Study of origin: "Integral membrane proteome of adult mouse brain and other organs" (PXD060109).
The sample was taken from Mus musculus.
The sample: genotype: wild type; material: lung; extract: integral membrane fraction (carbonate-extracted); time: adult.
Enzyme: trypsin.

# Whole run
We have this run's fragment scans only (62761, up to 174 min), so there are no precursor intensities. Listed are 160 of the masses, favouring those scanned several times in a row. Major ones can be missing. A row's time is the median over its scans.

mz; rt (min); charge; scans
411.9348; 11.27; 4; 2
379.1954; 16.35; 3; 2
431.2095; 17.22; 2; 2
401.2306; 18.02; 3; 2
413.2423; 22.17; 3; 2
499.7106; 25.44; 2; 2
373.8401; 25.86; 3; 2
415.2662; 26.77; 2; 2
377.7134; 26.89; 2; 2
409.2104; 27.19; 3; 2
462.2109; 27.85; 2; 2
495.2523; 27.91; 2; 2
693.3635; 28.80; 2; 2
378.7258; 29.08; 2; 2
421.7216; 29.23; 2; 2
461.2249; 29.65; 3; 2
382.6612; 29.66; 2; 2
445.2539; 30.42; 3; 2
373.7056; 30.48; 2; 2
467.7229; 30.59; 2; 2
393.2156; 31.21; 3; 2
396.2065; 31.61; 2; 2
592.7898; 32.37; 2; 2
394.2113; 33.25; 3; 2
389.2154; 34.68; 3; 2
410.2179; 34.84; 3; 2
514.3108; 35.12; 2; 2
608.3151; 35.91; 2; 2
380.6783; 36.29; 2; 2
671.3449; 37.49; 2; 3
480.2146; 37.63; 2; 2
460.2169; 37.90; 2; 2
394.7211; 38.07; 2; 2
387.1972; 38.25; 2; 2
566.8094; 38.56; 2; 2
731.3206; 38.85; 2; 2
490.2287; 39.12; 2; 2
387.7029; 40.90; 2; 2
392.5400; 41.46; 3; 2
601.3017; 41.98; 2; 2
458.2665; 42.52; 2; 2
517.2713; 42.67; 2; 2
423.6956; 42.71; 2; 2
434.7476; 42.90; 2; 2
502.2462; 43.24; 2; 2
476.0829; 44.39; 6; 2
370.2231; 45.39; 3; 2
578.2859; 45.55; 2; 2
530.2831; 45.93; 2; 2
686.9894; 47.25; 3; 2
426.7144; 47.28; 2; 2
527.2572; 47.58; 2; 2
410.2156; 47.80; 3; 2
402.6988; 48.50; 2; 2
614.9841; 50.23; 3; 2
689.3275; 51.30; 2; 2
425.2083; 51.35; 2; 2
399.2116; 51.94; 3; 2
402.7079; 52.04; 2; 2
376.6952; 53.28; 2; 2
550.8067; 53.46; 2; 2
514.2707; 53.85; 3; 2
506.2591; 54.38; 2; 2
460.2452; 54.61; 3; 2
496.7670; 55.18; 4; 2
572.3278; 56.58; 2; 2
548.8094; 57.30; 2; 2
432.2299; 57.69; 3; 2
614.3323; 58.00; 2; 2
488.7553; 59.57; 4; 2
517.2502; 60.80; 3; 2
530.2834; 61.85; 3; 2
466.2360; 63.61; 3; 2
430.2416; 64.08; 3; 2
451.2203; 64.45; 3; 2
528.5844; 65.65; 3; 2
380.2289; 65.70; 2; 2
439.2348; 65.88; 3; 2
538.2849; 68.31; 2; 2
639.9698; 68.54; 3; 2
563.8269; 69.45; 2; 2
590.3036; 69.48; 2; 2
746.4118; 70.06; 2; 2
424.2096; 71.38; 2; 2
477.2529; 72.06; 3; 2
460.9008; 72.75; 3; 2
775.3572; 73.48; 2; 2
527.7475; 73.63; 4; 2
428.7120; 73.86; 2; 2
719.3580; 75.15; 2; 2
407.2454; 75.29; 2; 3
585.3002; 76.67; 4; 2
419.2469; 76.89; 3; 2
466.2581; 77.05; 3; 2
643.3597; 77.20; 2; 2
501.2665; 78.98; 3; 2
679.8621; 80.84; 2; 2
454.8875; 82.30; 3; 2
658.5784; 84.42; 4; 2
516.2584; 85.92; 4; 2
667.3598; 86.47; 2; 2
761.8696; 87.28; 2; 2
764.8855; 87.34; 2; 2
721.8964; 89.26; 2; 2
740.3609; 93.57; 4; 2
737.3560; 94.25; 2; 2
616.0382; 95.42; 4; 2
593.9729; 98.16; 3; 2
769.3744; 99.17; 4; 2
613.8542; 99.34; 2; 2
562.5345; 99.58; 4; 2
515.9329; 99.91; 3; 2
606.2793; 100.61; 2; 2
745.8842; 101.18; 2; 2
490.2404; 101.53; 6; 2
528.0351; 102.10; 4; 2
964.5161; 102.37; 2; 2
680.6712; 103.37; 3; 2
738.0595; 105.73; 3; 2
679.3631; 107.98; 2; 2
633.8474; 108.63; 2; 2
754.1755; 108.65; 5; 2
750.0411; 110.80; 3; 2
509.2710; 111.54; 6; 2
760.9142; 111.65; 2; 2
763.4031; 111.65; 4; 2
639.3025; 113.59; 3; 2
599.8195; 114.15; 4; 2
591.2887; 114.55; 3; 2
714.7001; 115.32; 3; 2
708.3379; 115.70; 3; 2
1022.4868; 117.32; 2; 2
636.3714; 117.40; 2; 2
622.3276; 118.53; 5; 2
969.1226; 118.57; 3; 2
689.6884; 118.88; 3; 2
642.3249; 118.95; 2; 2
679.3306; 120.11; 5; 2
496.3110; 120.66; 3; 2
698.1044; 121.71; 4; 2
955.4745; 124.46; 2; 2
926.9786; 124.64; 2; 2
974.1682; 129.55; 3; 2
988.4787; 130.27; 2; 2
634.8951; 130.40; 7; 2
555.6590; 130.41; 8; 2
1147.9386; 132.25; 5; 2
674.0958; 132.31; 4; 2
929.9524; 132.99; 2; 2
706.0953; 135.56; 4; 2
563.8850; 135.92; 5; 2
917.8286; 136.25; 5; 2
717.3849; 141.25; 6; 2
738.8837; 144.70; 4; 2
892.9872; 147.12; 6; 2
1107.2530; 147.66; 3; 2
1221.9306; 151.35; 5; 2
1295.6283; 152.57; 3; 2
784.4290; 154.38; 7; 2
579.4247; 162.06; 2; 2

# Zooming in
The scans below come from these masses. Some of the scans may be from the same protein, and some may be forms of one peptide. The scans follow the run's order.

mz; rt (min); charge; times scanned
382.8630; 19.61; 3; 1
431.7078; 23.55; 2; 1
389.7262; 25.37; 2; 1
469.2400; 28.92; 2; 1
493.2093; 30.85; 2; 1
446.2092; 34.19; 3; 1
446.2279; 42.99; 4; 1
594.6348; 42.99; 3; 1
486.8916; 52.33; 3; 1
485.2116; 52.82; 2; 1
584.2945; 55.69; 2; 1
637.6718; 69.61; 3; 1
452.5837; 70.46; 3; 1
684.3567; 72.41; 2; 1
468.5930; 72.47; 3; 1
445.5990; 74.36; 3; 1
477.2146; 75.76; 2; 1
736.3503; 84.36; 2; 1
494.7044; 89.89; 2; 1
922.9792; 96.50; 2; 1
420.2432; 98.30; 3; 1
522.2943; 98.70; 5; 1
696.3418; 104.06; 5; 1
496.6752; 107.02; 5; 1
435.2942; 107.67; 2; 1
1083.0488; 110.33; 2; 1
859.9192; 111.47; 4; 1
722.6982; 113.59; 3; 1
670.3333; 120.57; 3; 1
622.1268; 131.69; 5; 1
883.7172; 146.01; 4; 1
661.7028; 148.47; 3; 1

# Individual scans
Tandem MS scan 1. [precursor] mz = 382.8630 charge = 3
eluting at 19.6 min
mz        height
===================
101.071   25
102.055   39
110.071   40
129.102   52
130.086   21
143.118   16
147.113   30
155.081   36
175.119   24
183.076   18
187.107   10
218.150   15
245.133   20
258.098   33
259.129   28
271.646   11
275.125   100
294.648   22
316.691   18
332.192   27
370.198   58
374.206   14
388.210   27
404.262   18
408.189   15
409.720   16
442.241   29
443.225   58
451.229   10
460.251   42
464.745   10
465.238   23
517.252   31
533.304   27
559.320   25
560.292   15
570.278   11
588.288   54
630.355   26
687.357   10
Putative peptide: EAQADVETKR [very strong]
Fragment ions:
y1	175.12
y3	404.26
y4	533.30
y5(2+)	316.69
y6(2+)	374.21
y7(2+)	409.72
y8-H2O(2+)	464.75
y8-NH3(2+)	465.24
b2-H2O	183.08
a1	102.06
imm(Q)	101.07
Further peaks fit a co-eluting peptide: HHLEAVQNAK, 3+, precursor 382.87. Ions: y1 147.11, y2 218.15, b2 275.13, y3 332.19, b3 388.21, y4 460.25, b4 517.25, y5 559.32, b5 588.29, y6 630.36, b6 687.36

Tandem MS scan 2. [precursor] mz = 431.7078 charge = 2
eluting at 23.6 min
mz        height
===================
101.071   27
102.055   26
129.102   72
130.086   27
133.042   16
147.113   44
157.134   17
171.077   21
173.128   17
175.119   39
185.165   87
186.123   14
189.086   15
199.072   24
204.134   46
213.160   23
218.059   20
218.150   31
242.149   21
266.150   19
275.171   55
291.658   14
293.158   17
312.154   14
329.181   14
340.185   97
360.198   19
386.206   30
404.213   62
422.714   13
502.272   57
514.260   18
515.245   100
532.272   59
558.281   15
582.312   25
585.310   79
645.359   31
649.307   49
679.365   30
Putative peptide: C[+57.0215]GIQADAK [very strong]
Fragment ions:
y1	147.11
y2	218.15
y4	404.21
y5	532.27
y6	645.36
b2	218.06
y1-H2O	129.10
y1-NH3	130.09
y4-H2O	386.21
y5-H2O	514.26
y5-NH3	515.25
a1	133.04
imm(Q)	101.07

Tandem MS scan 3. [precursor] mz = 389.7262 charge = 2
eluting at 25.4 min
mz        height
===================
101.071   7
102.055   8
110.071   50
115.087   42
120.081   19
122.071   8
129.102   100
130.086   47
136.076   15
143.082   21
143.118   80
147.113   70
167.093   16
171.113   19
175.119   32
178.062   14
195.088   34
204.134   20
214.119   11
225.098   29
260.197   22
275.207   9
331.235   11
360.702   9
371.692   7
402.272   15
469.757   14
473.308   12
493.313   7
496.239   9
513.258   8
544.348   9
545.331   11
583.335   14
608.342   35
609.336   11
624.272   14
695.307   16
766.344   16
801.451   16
Putative peptide: AVDAFKK [strong]
Fragment ions:
y1	147.11
y2	275.21
y4	493.31
y5	608.34
b2	171.11
y1-H2O	129.10
y1-NH3	130.09
a2	143.12
imm(F)	120.08
Further peaks fit a co-eluting peptide: AASHEQAAAALK, 3+, precursor 389.88. Ions: b2 143.08, y2 260.20, y3 331.24, y4 402.27, y5 473.31, y6 544.35, b6 624.27, b7 695.31, b8 766.34, y8 801.45

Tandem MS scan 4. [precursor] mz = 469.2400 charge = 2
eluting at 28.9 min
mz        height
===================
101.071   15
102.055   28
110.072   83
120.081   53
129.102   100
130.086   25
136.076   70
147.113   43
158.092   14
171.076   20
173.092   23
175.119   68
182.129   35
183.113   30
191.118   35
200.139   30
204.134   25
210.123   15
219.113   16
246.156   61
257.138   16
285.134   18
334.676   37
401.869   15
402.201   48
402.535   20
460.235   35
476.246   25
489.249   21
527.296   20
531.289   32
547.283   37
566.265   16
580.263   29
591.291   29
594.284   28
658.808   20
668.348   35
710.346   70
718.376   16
Putative peptide: QVYATEAR [very strong]
Fragment ions:
y1	175.12
y2	246.16
y4	476.25
y5	547.28
y6	710.35
y1-NH3	158.09
b2-H2O	210.12
a1	101.07
a2	200.14
parent-H2O(2+)	460.24
imm(E)	102.06
imm(Y)	136.08

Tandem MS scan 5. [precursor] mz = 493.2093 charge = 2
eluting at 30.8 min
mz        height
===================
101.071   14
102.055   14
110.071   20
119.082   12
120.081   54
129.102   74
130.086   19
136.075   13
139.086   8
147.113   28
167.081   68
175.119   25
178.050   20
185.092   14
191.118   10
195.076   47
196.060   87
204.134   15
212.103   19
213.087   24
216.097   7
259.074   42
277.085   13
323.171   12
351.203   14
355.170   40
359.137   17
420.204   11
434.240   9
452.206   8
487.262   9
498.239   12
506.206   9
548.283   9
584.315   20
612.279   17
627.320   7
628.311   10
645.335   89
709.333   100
Putative peptide: EM[+15.9949]PNM[+15.9949]FGK [very strong]
Fragment ions:
y1	147.11
y2	204.13
y3	351.20
y4	498.24
y5	612.28
y6	709.33
y6(2+)	355.17
b2	277.09
y1-H2O	129.10
y1-NH3	130.09
y4-CH4SO	434.24
y5-CH4SO	548.28
y6-CH4SO	645.34
y6-CH4SO(2+)	323.17
b2-CH4SO	213.09
b2-H2O	259.07
a1	102.06
M[+15.9949]PN internal	359.14
PNM[+15.9949]F internal	506.21
imm(F)	120.08

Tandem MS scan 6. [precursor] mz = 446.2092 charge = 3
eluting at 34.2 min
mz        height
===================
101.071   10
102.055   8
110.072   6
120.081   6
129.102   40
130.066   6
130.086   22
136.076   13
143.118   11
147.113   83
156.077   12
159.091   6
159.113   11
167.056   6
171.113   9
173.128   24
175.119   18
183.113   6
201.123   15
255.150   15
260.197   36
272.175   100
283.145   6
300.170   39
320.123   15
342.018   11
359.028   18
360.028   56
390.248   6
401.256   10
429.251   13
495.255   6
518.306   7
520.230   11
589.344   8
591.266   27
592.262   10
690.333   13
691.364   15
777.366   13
Putative peptide: no reliable match

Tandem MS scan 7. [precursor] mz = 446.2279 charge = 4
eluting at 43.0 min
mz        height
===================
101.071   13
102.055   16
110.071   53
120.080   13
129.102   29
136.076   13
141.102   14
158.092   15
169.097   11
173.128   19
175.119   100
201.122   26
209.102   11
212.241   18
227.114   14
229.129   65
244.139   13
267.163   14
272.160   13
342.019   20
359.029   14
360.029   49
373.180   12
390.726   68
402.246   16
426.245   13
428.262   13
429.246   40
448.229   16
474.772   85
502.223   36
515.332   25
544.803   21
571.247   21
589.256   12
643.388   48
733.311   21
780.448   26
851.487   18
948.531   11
Putative peptide: SREESSGTPAHQLNLR [very strong]
Fragment ions:
y1	175.12
y3	402.25
y4	515.33
y5	643.39
y6	780.45
y6(2+)	390.73
y7	851.49
y7(2+)	426.25
y8	948.53
y8(2+)	474.77
b2	244.14
b3	373.18
b4	502.22
b5	589.26
b7	733.31
y1-NH3	158.09
y10-H2O(2+)	544.80
b2-NH3	227.11
b5-H2O	571.25
PA-CO internal	141.10
PA internal	169.10
AH internal	209.10
imm(Q)	101.07
imm(E)	102.06
imm(H)	110.07

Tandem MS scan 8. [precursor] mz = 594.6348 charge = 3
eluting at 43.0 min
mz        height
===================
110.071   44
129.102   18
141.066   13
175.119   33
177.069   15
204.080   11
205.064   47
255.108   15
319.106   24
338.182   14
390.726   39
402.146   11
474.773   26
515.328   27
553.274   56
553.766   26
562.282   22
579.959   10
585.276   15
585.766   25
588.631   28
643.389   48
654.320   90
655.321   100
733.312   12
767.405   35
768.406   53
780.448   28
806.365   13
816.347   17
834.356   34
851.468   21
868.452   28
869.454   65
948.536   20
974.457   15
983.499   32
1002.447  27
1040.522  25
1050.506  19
Same neutral mass as scan 7, in a different charge state and at about the same time. The peaks in common include that scan's b7, y1, y4, y5, y6, y6(2+), y8 and y8(2+).
Putative peptide: SREESSGTPAHQLNLR [strong]
Fragment ions:
y1	175.12
y4	515.33
y5	643.39
y6	780.45
y6(2+)	390.73
y8	948.54
y8(2+)	474.77
b7	733.31
b8	834.36
b10	1002.45
b8-H2O	816.35
a8	806.37
a10	974.46
parent-H2O(3+)	588.63
imm(H)	110.07
Further peaks fit a co-eluting peptide: M[+15.9949]GNTLTSQYR, 2+, precursor 593.78. Ions: b2 205.06, b3 319.11, y2 338.18, y4 553.27, y5 654.32, y6 767.41, y7 868.45

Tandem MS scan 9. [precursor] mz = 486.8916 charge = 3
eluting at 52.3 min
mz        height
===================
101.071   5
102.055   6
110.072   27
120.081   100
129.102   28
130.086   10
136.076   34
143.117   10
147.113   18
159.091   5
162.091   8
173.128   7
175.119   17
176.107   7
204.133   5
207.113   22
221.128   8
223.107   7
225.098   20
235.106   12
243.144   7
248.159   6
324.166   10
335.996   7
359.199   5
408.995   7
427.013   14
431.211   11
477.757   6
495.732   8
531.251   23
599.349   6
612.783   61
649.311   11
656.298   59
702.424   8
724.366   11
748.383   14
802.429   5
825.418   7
Putative peptide: FSYAEAERESNR [very strong]
Fragment ions:
y1	175.12
y7(2+)	431.21
y8(2+)	495.73
y9(2+)	531.25
y10(2+)	612.78
y11(2+)	656.30
b2	235.11
a2	207.11
imm(E)	102.06
imm(F)	120.08
imm(Y)	136.08

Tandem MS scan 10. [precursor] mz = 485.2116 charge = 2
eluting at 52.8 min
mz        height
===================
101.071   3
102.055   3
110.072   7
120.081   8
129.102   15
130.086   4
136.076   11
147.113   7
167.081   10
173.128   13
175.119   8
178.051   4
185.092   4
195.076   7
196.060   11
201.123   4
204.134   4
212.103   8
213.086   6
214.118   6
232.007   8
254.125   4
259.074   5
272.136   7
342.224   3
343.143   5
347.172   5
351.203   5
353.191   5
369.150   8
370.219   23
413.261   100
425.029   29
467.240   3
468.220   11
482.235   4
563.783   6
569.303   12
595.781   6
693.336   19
Compared with scan 5, the neutral mass is about 16.00 Da lighter. Shared peaks include scan 5's y1, y2 and y3. Shifted by that mass, divided by the ion's charge: that scan's y6 to 693.34, y6(2+) to 347.17.
Putative peptide: EM[+15.9949]PNMFGK [very strong]
Fragment ions:
y1	147.11
y2	204.13
y3	351.20
y6	693.34
y6(2+)	347.17
y1-H2O	129.10
y1-NH3	130.09
b2-CH4SO	213.09
b2-H2O	259.07
a1	102.06
imm(F)	120.08

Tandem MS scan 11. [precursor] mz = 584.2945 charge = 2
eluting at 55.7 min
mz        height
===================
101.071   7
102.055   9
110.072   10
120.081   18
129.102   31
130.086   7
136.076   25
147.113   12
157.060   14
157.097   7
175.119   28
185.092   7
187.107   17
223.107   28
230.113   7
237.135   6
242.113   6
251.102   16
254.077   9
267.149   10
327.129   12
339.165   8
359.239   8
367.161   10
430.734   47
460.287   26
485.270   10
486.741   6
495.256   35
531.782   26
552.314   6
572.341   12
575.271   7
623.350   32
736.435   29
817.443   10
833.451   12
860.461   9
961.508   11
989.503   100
Putative peptide: TVTISMVTC[+57.0215]R [very weak]
Fragment ions:
y1	175.12
b8	833.45

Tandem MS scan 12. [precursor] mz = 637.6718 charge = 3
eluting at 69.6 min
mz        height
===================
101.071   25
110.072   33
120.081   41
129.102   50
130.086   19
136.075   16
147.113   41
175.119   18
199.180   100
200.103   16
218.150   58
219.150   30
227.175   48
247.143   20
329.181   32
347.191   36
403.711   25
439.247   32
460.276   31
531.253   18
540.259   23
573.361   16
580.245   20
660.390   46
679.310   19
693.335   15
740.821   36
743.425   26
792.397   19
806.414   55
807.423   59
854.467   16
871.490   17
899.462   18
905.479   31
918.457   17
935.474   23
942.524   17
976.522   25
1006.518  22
Putative peptide: ILEAHQNVAQM[+15.9949]SLIEAK [very strong]
Fragment ions:
y1	147.11
y2	218.15
y3	347.19
y4	460.28
y5	573.36
y6	660.39
y7	807.42
y8	935.47
y9	1006.52
y16(2+)	899.46
b2	227.18
b7	806.41
b7(2+)	403.71
b8	905.48
b9	976.52
y1-H2O	129.10
y1-NH3	130.09
y3-H2O	329.18
y7-CH4SO	743.43
y8-CH4SO	871.49
y8-NH3	918.46
y9-CH4SO	942.52
a2	199.18
AQ internal	200.10
imm(Q)	101.07
imm(H)	110.07

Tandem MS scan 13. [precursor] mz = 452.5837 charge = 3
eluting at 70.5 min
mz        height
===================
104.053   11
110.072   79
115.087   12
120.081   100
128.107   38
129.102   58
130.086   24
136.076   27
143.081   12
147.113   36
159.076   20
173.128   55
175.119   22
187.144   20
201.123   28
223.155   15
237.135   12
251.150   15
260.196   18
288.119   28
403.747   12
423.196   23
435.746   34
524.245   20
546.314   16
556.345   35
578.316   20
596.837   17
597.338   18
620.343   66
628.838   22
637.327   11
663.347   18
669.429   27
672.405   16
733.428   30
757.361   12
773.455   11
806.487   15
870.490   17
Putative peptide: VTGEVHIGGVM[+15.9949]LK [very strong]
Fragment ions:
y1	147.11
y2	260.20
y6	620.34
y7	733.43
y8	870.49
y8(2+)	435.75
y11(2+)	578.32
y12(2+)	628.84
b2	201.12
y1-H2O	129.10
y1-NH3	130.09
y6-CH4SO	556.35
y7-CH4SO	669.43
y8-CH4SO	806.49
y8-CH4SO(2+)	403.75
y11-CH4SO(2+)	546.31
y12-CH4SO(2+)	596.84
a2	173.13
TG internal	159.08
HI-CO internal	223.16
VH internal	237.14
HI internal	251.15
TGE internal	288.12
GEVH internal	423.20
imm(M)	104.05
imm(H)	110.07
y12-CH4SO(2+)+i	597.34

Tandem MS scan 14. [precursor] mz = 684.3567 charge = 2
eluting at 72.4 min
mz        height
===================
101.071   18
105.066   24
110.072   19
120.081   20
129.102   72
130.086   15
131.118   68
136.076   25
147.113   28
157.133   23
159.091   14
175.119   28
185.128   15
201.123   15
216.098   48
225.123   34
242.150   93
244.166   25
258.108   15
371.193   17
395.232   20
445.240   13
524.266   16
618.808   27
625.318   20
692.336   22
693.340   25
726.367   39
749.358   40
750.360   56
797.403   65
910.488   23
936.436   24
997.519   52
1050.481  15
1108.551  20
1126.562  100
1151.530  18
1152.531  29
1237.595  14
Putative peptide: LQESLATTETFK [very strong]
Fragment ions:
y1	147.11
y3	395.23
y5	625.32
y6	726.37
y7	797.40
y8	910.49
y9	997.52
y10	1126.56
b2	242.15
b3	371.19
y1-H2O	129.10
y1-NH3	130.09
y10-H2O	1108.55
y11-NH3	1237.60
y11-H2O(2+)	618.81
b2-NH3	225.12
LA-CO internal	157.13
LA internal	185.13
SL internal	201.12
QE internal	258.11
imm(Q)	101.07
imm(F)	120.08

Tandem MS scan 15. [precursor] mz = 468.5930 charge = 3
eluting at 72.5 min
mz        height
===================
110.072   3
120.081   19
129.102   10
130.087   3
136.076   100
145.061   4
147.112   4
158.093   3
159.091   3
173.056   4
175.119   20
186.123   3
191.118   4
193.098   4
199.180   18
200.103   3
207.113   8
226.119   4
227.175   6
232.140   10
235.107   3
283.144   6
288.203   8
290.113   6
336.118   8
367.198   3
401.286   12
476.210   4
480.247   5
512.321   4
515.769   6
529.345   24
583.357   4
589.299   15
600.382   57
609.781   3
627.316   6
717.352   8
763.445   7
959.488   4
Putative peptide: LIFAGK[+57.0215]QLEDGR [moderate]
Fragment ions:
y1	175.12
y2	232.14
y4	476.21
y5	589.30
y6	717.35
y8	959.49
y8(2+)	480.25
y9(2+)	515.77
b2	227.18
y1-NH3	158.09
a2	199.18
imm(F)	120.08

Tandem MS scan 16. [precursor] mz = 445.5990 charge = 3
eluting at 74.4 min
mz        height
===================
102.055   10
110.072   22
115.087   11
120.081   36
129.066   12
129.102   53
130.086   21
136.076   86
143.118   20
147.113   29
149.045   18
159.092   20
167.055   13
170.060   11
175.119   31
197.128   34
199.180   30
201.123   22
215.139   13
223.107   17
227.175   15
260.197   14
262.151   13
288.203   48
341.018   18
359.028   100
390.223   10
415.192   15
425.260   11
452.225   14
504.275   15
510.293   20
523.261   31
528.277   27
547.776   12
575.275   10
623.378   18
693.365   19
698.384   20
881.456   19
Putative peptide: KVHAYIISYLK [strong]
Fragment ions:
y1	147.11
y2	260.20
y4	510.29
y5	623.38
y1-H2O	129.10
y1-NH3	130.09
imm(H)	110.07
imm(Y)	136.08

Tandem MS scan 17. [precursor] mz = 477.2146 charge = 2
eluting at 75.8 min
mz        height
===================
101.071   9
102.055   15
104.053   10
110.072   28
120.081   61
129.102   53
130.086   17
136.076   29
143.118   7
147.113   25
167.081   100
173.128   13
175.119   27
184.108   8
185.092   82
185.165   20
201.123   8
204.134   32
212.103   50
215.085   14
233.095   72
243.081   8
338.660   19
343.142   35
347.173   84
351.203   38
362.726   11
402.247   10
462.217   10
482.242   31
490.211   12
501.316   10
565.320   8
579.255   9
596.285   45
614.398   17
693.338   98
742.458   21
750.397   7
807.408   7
Compared with scan 10, this peptide measures about 15.99 Da lighter. Recurring here: that scan's y1, y2, y3, y6 and y6(2+).
Putative peptide: EMPNMFGK [very strong]
Fragment ions:
y1	147.11
y2	204.13
y3	351.20
y4	482.24
y5	596.29
y6	693.34
y6(2+)	347.17
y1-H2O	129.10
y1-NH3	130.09
y5-NH3	579.26
y6-NH3(2+)	338.66
b2-H2O	243.08
a1	102.06
a2	233.10
PN-CO internal	184.11
PN internal	212.10
MPN internal	343.14
PNMF internal	490.21
imm(M)	104.05
imm(F)	120.08

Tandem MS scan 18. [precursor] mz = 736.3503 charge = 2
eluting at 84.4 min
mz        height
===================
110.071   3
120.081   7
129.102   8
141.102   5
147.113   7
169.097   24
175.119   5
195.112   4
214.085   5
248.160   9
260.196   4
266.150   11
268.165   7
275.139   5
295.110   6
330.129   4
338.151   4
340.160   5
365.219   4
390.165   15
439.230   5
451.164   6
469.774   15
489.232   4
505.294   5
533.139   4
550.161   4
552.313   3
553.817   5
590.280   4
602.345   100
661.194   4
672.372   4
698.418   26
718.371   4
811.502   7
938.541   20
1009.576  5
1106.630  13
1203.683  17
Putative peptide: FM[+15.9949]C[+47.9847]SQLPNQVLK [strong]
Fragment ions:
y1	147.11
y2	260.20
y6	698.42
y7	811.50
b2	295.11
b4	533.14
b5	661.19
y1-H2O	129.10
imm(F)	120.08

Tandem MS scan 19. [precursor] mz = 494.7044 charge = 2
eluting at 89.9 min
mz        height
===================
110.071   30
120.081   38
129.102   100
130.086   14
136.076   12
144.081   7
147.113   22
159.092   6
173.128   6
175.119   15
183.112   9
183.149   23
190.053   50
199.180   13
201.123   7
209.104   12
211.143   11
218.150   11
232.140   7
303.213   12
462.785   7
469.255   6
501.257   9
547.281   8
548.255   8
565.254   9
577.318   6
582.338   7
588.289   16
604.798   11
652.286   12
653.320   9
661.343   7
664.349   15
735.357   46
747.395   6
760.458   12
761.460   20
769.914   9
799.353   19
Putative peptide: [+42.0106]-M[+15.9949]FSWM[+15.9949]GR [very strong]
Fragment ions:
y1	175.12
y2	232.14
y4	565.25
y5	652.29
y6	799.35
b1	190.05
y4-CH4SO	501.26
y5-CH4SO	588.29
y6-CH4SO	735.36
imm(F)	120.08
imm(W)	159.09

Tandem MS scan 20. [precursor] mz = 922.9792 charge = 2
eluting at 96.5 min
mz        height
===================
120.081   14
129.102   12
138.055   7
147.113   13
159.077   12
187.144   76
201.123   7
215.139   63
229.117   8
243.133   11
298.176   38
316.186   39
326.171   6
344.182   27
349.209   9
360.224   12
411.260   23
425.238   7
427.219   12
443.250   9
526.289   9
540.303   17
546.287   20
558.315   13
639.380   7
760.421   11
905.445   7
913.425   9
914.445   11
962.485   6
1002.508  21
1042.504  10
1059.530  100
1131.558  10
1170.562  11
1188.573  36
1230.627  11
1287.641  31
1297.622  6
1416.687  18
Putative peptide: TITLEVEPSDTIE[+57.0215]NVK [strong]
Fragment ions:
y1	147.11
y3	360.22
y4	546.29
y6	760.42
y8	962.49
y9	1059.53
y10	1188.57
y11	1287.64
y12	1416.69
b2	215.14
b3	316.19
b5	558.32
y1-H2O	129.10
y9-NH3	1042.50
y10-H2O	1170.56
b3-H2O	298.18
b4-H2O	411.26
b5-H2O	540.30
a2	187.14
EV-CO internal	201.12
EV internal	229.12
LE internal	243.13
VEP internal	326.17
TLE internal	344.18
TLEV internal	443.25

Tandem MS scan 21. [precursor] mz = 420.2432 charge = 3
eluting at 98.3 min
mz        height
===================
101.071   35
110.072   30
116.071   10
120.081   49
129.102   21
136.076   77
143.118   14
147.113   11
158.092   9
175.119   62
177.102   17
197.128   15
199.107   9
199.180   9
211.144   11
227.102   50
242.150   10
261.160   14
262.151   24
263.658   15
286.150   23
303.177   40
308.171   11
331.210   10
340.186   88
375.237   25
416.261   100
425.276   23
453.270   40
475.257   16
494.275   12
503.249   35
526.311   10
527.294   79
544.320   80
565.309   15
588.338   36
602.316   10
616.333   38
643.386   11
Putative peptide: LPEIYVQLQR [very strong]
Fragment ions:
y1	175.12
y2	303.18
y3	416.26
y4	544.32
y5	643.39
b2	211.14
b3	340.19
b4	453.27
b5	616.33
y1-NH3	158.09
y2-NH3	286.15
y4-H2O	526.31
y4-NH3	527.29
a4	425.28
a5	588.34
PE-CO internal	199.11
PE internal	227.10
QL internal	242.15
PEIY internal	503.25
PEIYV internal	602.32
imm(Q)	101.07
imm(Y)	136.08

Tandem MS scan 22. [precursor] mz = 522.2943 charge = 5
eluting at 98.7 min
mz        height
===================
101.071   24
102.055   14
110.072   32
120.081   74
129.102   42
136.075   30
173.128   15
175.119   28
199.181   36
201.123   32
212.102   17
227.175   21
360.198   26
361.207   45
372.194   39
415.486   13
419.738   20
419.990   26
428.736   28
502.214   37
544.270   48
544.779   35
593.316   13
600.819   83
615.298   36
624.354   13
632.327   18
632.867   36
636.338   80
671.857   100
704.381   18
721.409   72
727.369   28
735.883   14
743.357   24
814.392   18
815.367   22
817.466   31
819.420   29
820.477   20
Putative peptide: IKLDGYELPNSLPPHLVPPSHRK [weak]
Fragment ions:
y5	624.35
y6	721.41
y6(2+)	361.21
y7	820.48
y11(2+)	632.87
b7	819.42
y1-H2O	129.10
y6-NH3	704.38
imm(E)	102.06
imm(H)	110.07
imm(Y)	136.08
Further peaks fit a co-eluting peptide: KEDELQAALLRAEEEGGAR, 4+, precursor 522.02. Ions: y1 175.12, y4 360.20, b4 502.21, b5 615.30, b6 743.36, b7 814.39

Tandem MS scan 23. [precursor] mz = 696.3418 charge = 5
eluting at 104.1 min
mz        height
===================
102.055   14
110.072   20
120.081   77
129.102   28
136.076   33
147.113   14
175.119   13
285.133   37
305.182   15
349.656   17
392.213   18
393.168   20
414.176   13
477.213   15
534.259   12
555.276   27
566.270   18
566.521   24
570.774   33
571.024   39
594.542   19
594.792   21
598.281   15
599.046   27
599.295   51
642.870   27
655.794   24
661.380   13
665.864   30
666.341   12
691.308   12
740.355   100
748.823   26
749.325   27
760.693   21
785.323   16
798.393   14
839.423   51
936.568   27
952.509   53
Putative peptide: none found

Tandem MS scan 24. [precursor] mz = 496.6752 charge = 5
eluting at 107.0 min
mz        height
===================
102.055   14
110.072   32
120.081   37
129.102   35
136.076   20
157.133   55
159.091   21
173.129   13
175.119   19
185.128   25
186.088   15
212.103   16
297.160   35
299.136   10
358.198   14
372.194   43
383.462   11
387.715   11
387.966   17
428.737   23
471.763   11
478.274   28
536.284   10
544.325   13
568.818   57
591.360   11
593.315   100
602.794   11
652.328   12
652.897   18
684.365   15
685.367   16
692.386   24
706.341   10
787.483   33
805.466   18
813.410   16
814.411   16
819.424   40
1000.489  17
Putative peptide: IKLDGYELPNSLPPHLVPPSHR [strong]
Fragment ions:
y1	175.12
y5	593.32
y5(2+)	297.16
y6	692.39
y7	805.47
y8(2+)	471.76
y10(2+)	568.82
b7	819.42
PNS internal	299.14
PPHLV internal	544.33
imm(E)	102.06
imm(H)	110.07
imm(Y)	136.08

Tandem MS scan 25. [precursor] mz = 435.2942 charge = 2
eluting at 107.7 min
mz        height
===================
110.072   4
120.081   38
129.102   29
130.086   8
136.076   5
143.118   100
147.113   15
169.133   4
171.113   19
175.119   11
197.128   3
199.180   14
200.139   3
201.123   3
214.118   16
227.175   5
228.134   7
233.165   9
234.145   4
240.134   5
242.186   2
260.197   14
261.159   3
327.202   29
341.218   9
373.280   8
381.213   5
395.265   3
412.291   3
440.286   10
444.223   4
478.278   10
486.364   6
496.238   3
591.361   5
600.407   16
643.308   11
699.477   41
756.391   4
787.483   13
Putative peptide: GIVNLILK [strong]; or GIVNILLK [very weak]
Fragment ions, assuming the first:
y1	147.11
y2	260.20
y3	373.28
y4	486.36
y5	600.41
y6	699.48
b2	171.11
y1-H2O	129.10
y1-NH3	130.09
a2	143.12
a3	242.19
LI-CO internal	199.18
NL-CO internal	200.14
VN internal	214.12
LI internal	227.18
NL internal	228.13
IVN internal	327.20
NLI internal	341.22
IVNL internal	440.29

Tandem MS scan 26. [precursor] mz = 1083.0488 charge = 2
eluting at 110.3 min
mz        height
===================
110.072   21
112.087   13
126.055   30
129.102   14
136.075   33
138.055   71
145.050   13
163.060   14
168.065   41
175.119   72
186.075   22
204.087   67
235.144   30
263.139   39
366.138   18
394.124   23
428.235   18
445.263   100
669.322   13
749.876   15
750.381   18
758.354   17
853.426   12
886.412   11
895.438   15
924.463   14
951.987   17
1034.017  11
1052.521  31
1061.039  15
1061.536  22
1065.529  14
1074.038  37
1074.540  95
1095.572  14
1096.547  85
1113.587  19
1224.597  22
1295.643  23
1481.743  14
Putative peptide: VYIGSFWAQPLQNTDNRR [strong]
Fragment ions:
y1	175.12
y3	445.26
y9	1113.59
y12(2+)	749.88
y15(2+)	895.44
y16(2+)	951.99
b2	263.14
b7	853.43
b8	924.46
b9	1052.52
y3-NH3	428.24
y6-NH3	758.35
y7-NH3	886.41
y9-H2O	1095.57
y9-NH3	1096.55
y10-NH3	1224.60
y11-NH3	1295.64
y12-NH3	1481.74
a2	235.14
parent-H2O(2+)	1074.04
parent-NH3(2+)	1074.54
PLQNTD internal	669.32
imm(R-NH3)	112.09
imm(Y)	136.08
y12(2+)+i	750.38

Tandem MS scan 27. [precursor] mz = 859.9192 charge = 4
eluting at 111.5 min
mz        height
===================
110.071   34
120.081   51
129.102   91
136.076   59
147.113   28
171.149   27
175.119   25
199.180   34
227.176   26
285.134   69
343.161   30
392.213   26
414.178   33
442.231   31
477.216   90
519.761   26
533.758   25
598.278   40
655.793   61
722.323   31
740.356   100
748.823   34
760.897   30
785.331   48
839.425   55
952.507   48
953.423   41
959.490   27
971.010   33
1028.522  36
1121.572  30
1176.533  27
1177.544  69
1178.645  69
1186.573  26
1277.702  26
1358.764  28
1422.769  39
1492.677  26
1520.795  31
Putative peptide: FHEFHSPALEDADFENKPM[+15.9949]ILLVGQYSTGK [very strong]
Fragment ions:
y1	147.11
y4	392.21
y7	740.36
y8	839.43
y9	952.51
y13	1422.77
y17(2+)	971.01
y18(2+)	1028.52
b2	285.13
b3	414.18
b6	785.33
b8	953.42
b8(2+)	477.22
b9(2+)	533.76
b10(2+)	598.28
b11(2+)	655.79
b13(2+)	748.82
y1-H2O	129.10
y13-CH4SO	1358.76
b10-H2O	1177.54
IL-CO internal	199.18
IL internal	227.18
imm(H)	110.07
imm(F)	120.08
imm(Y)	136.08

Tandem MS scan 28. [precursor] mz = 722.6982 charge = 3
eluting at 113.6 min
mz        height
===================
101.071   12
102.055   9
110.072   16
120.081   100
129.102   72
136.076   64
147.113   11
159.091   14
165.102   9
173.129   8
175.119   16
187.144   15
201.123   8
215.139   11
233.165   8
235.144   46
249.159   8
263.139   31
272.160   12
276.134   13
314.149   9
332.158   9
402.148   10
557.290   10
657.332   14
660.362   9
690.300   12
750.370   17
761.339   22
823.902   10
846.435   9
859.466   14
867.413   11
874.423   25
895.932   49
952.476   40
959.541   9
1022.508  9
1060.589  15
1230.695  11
Against scan 26, the neutral mass is about 0.99 Da heavier. Shared peaks include scan 26's b2 and y1. Shifted by that mass, divided by the ion's charge: that scan's y12(2+) to 750.37, y15(2+) to 895.93, y16(2+) to 952.48.
Putative peptide: VYIGSFWAQ[+0.9840]PLQNTDNRR [moderate]; or VYIGSFWAQPLQN[+0.9840]TDNRR [very weak]; or VYIGSFWAQPLQNTDN[+0.9840]RR [very weak]
Fragment ions, assuming the first:
y1	175.12
y9(2+)	557.29
y11(2+)	657.33
y12(2+)	750.37
y13(2+)	823.90
y14(2+)	867.41
y15(2+)	895.93
y16(2+)	952.48
b2	263.14
a2	235.14
imm(Q)	101.07
imm(F)	120.08
imm(Y)	136.08
imm(W)	159.09

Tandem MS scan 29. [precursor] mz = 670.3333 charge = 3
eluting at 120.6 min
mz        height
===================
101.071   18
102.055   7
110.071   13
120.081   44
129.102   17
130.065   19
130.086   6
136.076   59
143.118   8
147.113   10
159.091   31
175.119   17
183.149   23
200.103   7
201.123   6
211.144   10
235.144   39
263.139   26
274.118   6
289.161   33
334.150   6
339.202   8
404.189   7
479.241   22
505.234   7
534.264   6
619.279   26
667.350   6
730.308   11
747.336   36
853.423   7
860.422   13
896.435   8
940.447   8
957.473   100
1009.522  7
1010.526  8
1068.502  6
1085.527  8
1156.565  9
Against scan 26, the neutral mass is about 156.10 Da lighter. The peaks in common include that scan's b2, b7 and y1. Shifted by that mass: scan 26's y3 to 289.16 (y2 here), y9 to 957.47 (y8 here).
Putative peptide: VYIGSFWAQPLQNTDNR [very strong]
Fragment ions:
y1	175.12
y2	289.16
y3	404.19
y4	505.23
y5	619.28
y6	747.34
y7	860.42
y8	957.47
y8(2+)	479.24
y9	1085.53
y10	1156.57
b2	263.14
b6	667.35
b7	853.42
y6-NH3	730.31
y8-NH3	940.45
y9-NH3	1068.50
y9-H2O(2+)	534.26
a2	235.14
PL-CO internal	183.15
AQ internal	200.10
PL internal	211.14
QPL internal	339.20
imm(Q)	101.07
imm(F)	120.08
imm(Y)	136.08
imm(W)	159.09

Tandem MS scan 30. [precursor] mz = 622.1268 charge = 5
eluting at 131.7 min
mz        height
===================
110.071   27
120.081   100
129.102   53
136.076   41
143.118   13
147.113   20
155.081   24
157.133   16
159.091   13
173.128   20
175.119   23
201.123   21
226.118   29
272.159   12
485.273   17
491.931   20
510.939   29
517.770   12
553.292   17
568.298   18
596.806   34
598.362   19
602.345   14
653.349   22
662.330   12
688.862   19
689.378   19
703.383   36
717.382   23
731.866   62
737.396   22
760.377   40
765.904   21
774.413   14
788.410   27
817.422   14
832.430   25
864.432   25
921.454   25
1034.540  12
Putative peptide: unassigned

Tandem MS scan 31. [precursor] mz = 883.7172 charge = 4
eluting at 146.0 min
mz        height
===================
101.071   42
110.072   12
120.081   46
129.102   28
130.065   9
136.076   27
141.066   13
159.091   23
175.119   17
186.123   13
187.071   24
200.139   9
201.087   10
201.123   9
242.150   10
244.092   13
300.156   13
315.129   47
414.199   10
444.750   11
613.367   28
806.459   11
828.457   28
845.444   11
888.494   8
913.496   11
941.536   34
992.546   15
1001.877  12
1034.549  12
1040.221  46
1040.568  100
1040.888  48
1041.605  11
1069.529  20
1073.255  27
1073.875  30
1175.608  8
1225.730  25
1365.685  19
Putative peptide: ADQVDTQQLMRVYGALMWSLGKVINTPEVLR [strong]
Fragment ions:
y1	175.12
y5	613.37
y7	828.46
y8	941.54
y11	1225.73
y14(2+)	806.46
y18(2+)	992.55
y26(3+)	1001.88
y27(3+)	1040.22
y28(3+)	1073.26
b2	187.07
b3	315.13
b4	414.20
GK internal	186.12
SL internal	201.12
QL internal	242.15
DQ internal	244.09
imm(Q)	101.07
imm(Y)	136.08
imm(W)	159.09

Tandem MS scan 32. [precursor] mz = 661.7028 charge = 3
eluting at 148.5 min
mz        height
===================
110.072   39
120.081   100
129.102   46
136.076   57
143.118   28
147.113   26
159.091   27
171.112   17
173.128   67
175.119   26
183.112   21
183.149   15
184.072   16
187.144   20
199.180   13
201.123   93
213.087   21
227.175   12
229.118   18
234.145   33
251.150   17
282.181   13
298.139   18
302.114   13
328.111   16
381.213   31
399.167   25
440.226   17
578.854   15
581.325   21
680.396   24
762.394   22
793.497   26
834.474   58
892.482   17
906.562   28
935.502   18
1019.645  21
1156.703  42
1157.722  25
Putative peptide: LSDPDWIHLILVSIFSK [very strong]
Fragment ions:
y1	147.11
y2	234.15
y3	381.21
y5	581.33
y6	680.40
y8	906.56
y9	1019.65
y10	1156.70
y10(2+)	578.85
y14(2+)	834.47
y16(2+)	935.50
b2	201.12
y1-H2O	129.10
b2-H2O	183.11
b3-H2O	298.14
a2	173.13
LI-CO internal	199.18
DP internal	213.09
LI internal	227.18
IH internal	251.15
DW internal	302.11
DPD internal	328.11
PDW internal	399.17
PDWIHL internal	762.39
imm(H)	110.07
imm(F)	120.08
imm(W)	159.09

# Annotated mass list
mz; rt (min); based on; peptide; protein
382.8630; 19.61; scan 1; EAQADVETKR; Plcb3
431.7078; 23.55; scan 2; C[+57.0215]GIQADAK; Fermt2
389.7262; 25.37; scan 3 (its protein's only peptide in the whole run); AVDAFKK; Mfsd11 (rests on one peptide)
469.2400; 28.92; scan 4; QVYATEAR; Megf6
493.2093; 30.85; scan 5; EM[+15.9949]PNM[+15.9949]FGK; Ehd4
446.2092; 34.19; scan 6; unlabelled; -
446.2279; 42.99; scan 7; SREESSGTPAHQLNLR; Fermt2
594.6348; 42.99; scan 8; SREESSGTPAHQLNLR; Fermt2
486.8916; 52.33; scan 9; FSYAEAERESNR; Slc27a3
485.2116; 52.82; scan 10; EM[+15.9949]PNMFGK; Ehd4
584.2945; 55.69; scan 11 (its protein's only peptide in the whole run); TVTISMVTC[+57.0215]R (only a guess); Acacb, if the peptide is right (rests on one peptide)
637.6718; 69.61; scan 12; ILEAHQNVAQM[+15.9949]SLIEAK; Fermt2
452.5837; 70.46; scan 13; VTGEVHIGGVM[+15.9949]LK; Fermt2
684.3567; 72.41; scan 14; LQESLATTETFK; Slc27a3
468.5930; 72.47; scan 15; LIFAGK[+57.0215]QLEDGR (uncertain); Rps27a (or a close relative), if the peptide is right
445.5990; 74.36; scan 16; KVHAYIISYLK; Ehd4
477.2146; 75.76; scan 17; EMPNMFGK; Ehd4
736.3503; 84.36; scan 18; FM[+15.9949]C[+47.9847]SQLPNQVLK; Ehd4
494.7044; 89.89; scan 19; [+42.0106]-M[+15.9949]FSWM[+15.9949]GR; Ehd4
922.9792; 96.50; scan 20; TITLEVEPSDTIE[+57.0215]NVK; Rps27a (or a close relative)
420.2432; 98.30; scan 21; LPEIYVQLQR; Ehd4
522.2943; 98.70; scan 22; IKLDGYELPNSLPPHLVPPSHRK (uncertain); Ehd4, if the peptide is right
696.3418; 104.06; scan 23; unlabelled; -
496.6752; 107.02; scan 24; IKLDGYELPNSLPPHLVPPSHR; Ehd4
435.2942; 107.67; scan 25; GIVNLILK; Snx19 (or a close relative)
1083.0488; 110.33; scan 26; VYIGSFWAQPLQNTDNRR; Ehd4
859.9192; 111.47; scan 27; FHEFHSPALEDADFENKPM[+15.9949]ILLVGQYSTGK; Ehd4
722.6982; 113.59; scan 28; VYIGSFWAQ[+0.9840]PLQNTDNRR (site uncertain); Ehd4
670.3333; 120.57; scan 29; VYIGSFWAQPLQNTDNR; Ehd4
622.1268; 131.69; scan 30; unlabelled; -
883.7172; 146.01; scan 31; ADQVDTQQLMRVYGALMWSLGKVINTPEVLR; Ehd4
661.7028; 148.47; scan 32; LSDPDWIHLILVSIFSK; Snx19

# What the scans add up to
- Scans 2, 7, 8, 12 and 13: 4 peptides of Fermitin family homolog 2 (Fermt2, Q8CIB5). These scans cover residues 35-47, 82-89, 409-424 and 539-555 of its 680 residues.
- Scans 5, 10, 16, 17, 18, 19, 21, 24, 26, 27, 28, 29 and 31: 10 peptides of EH domain-containing protein 4 (Ehd4, Q9EQP2). These scans cover residues 1-7, 45-74, 139-150, 224-272, 308-318, 320-327, 338-347 and 513-534 of its 541 residues. Scan 22 may belong here too.
- Scans 9 and 14: 2 peptides of Long-chain fatty acid transport protein 3 (Slc27a3, O88561). These scans cover residues 91-102 and 608-619 of its 667 residues.
- Scans 25 and 32: 2 peptides of Sorting nexin-19 (Snx19, Q6P4T1). These scans cover residues 215-222 and 255-271 of its 997 residues. 1 of the peptides could also come from a close relative.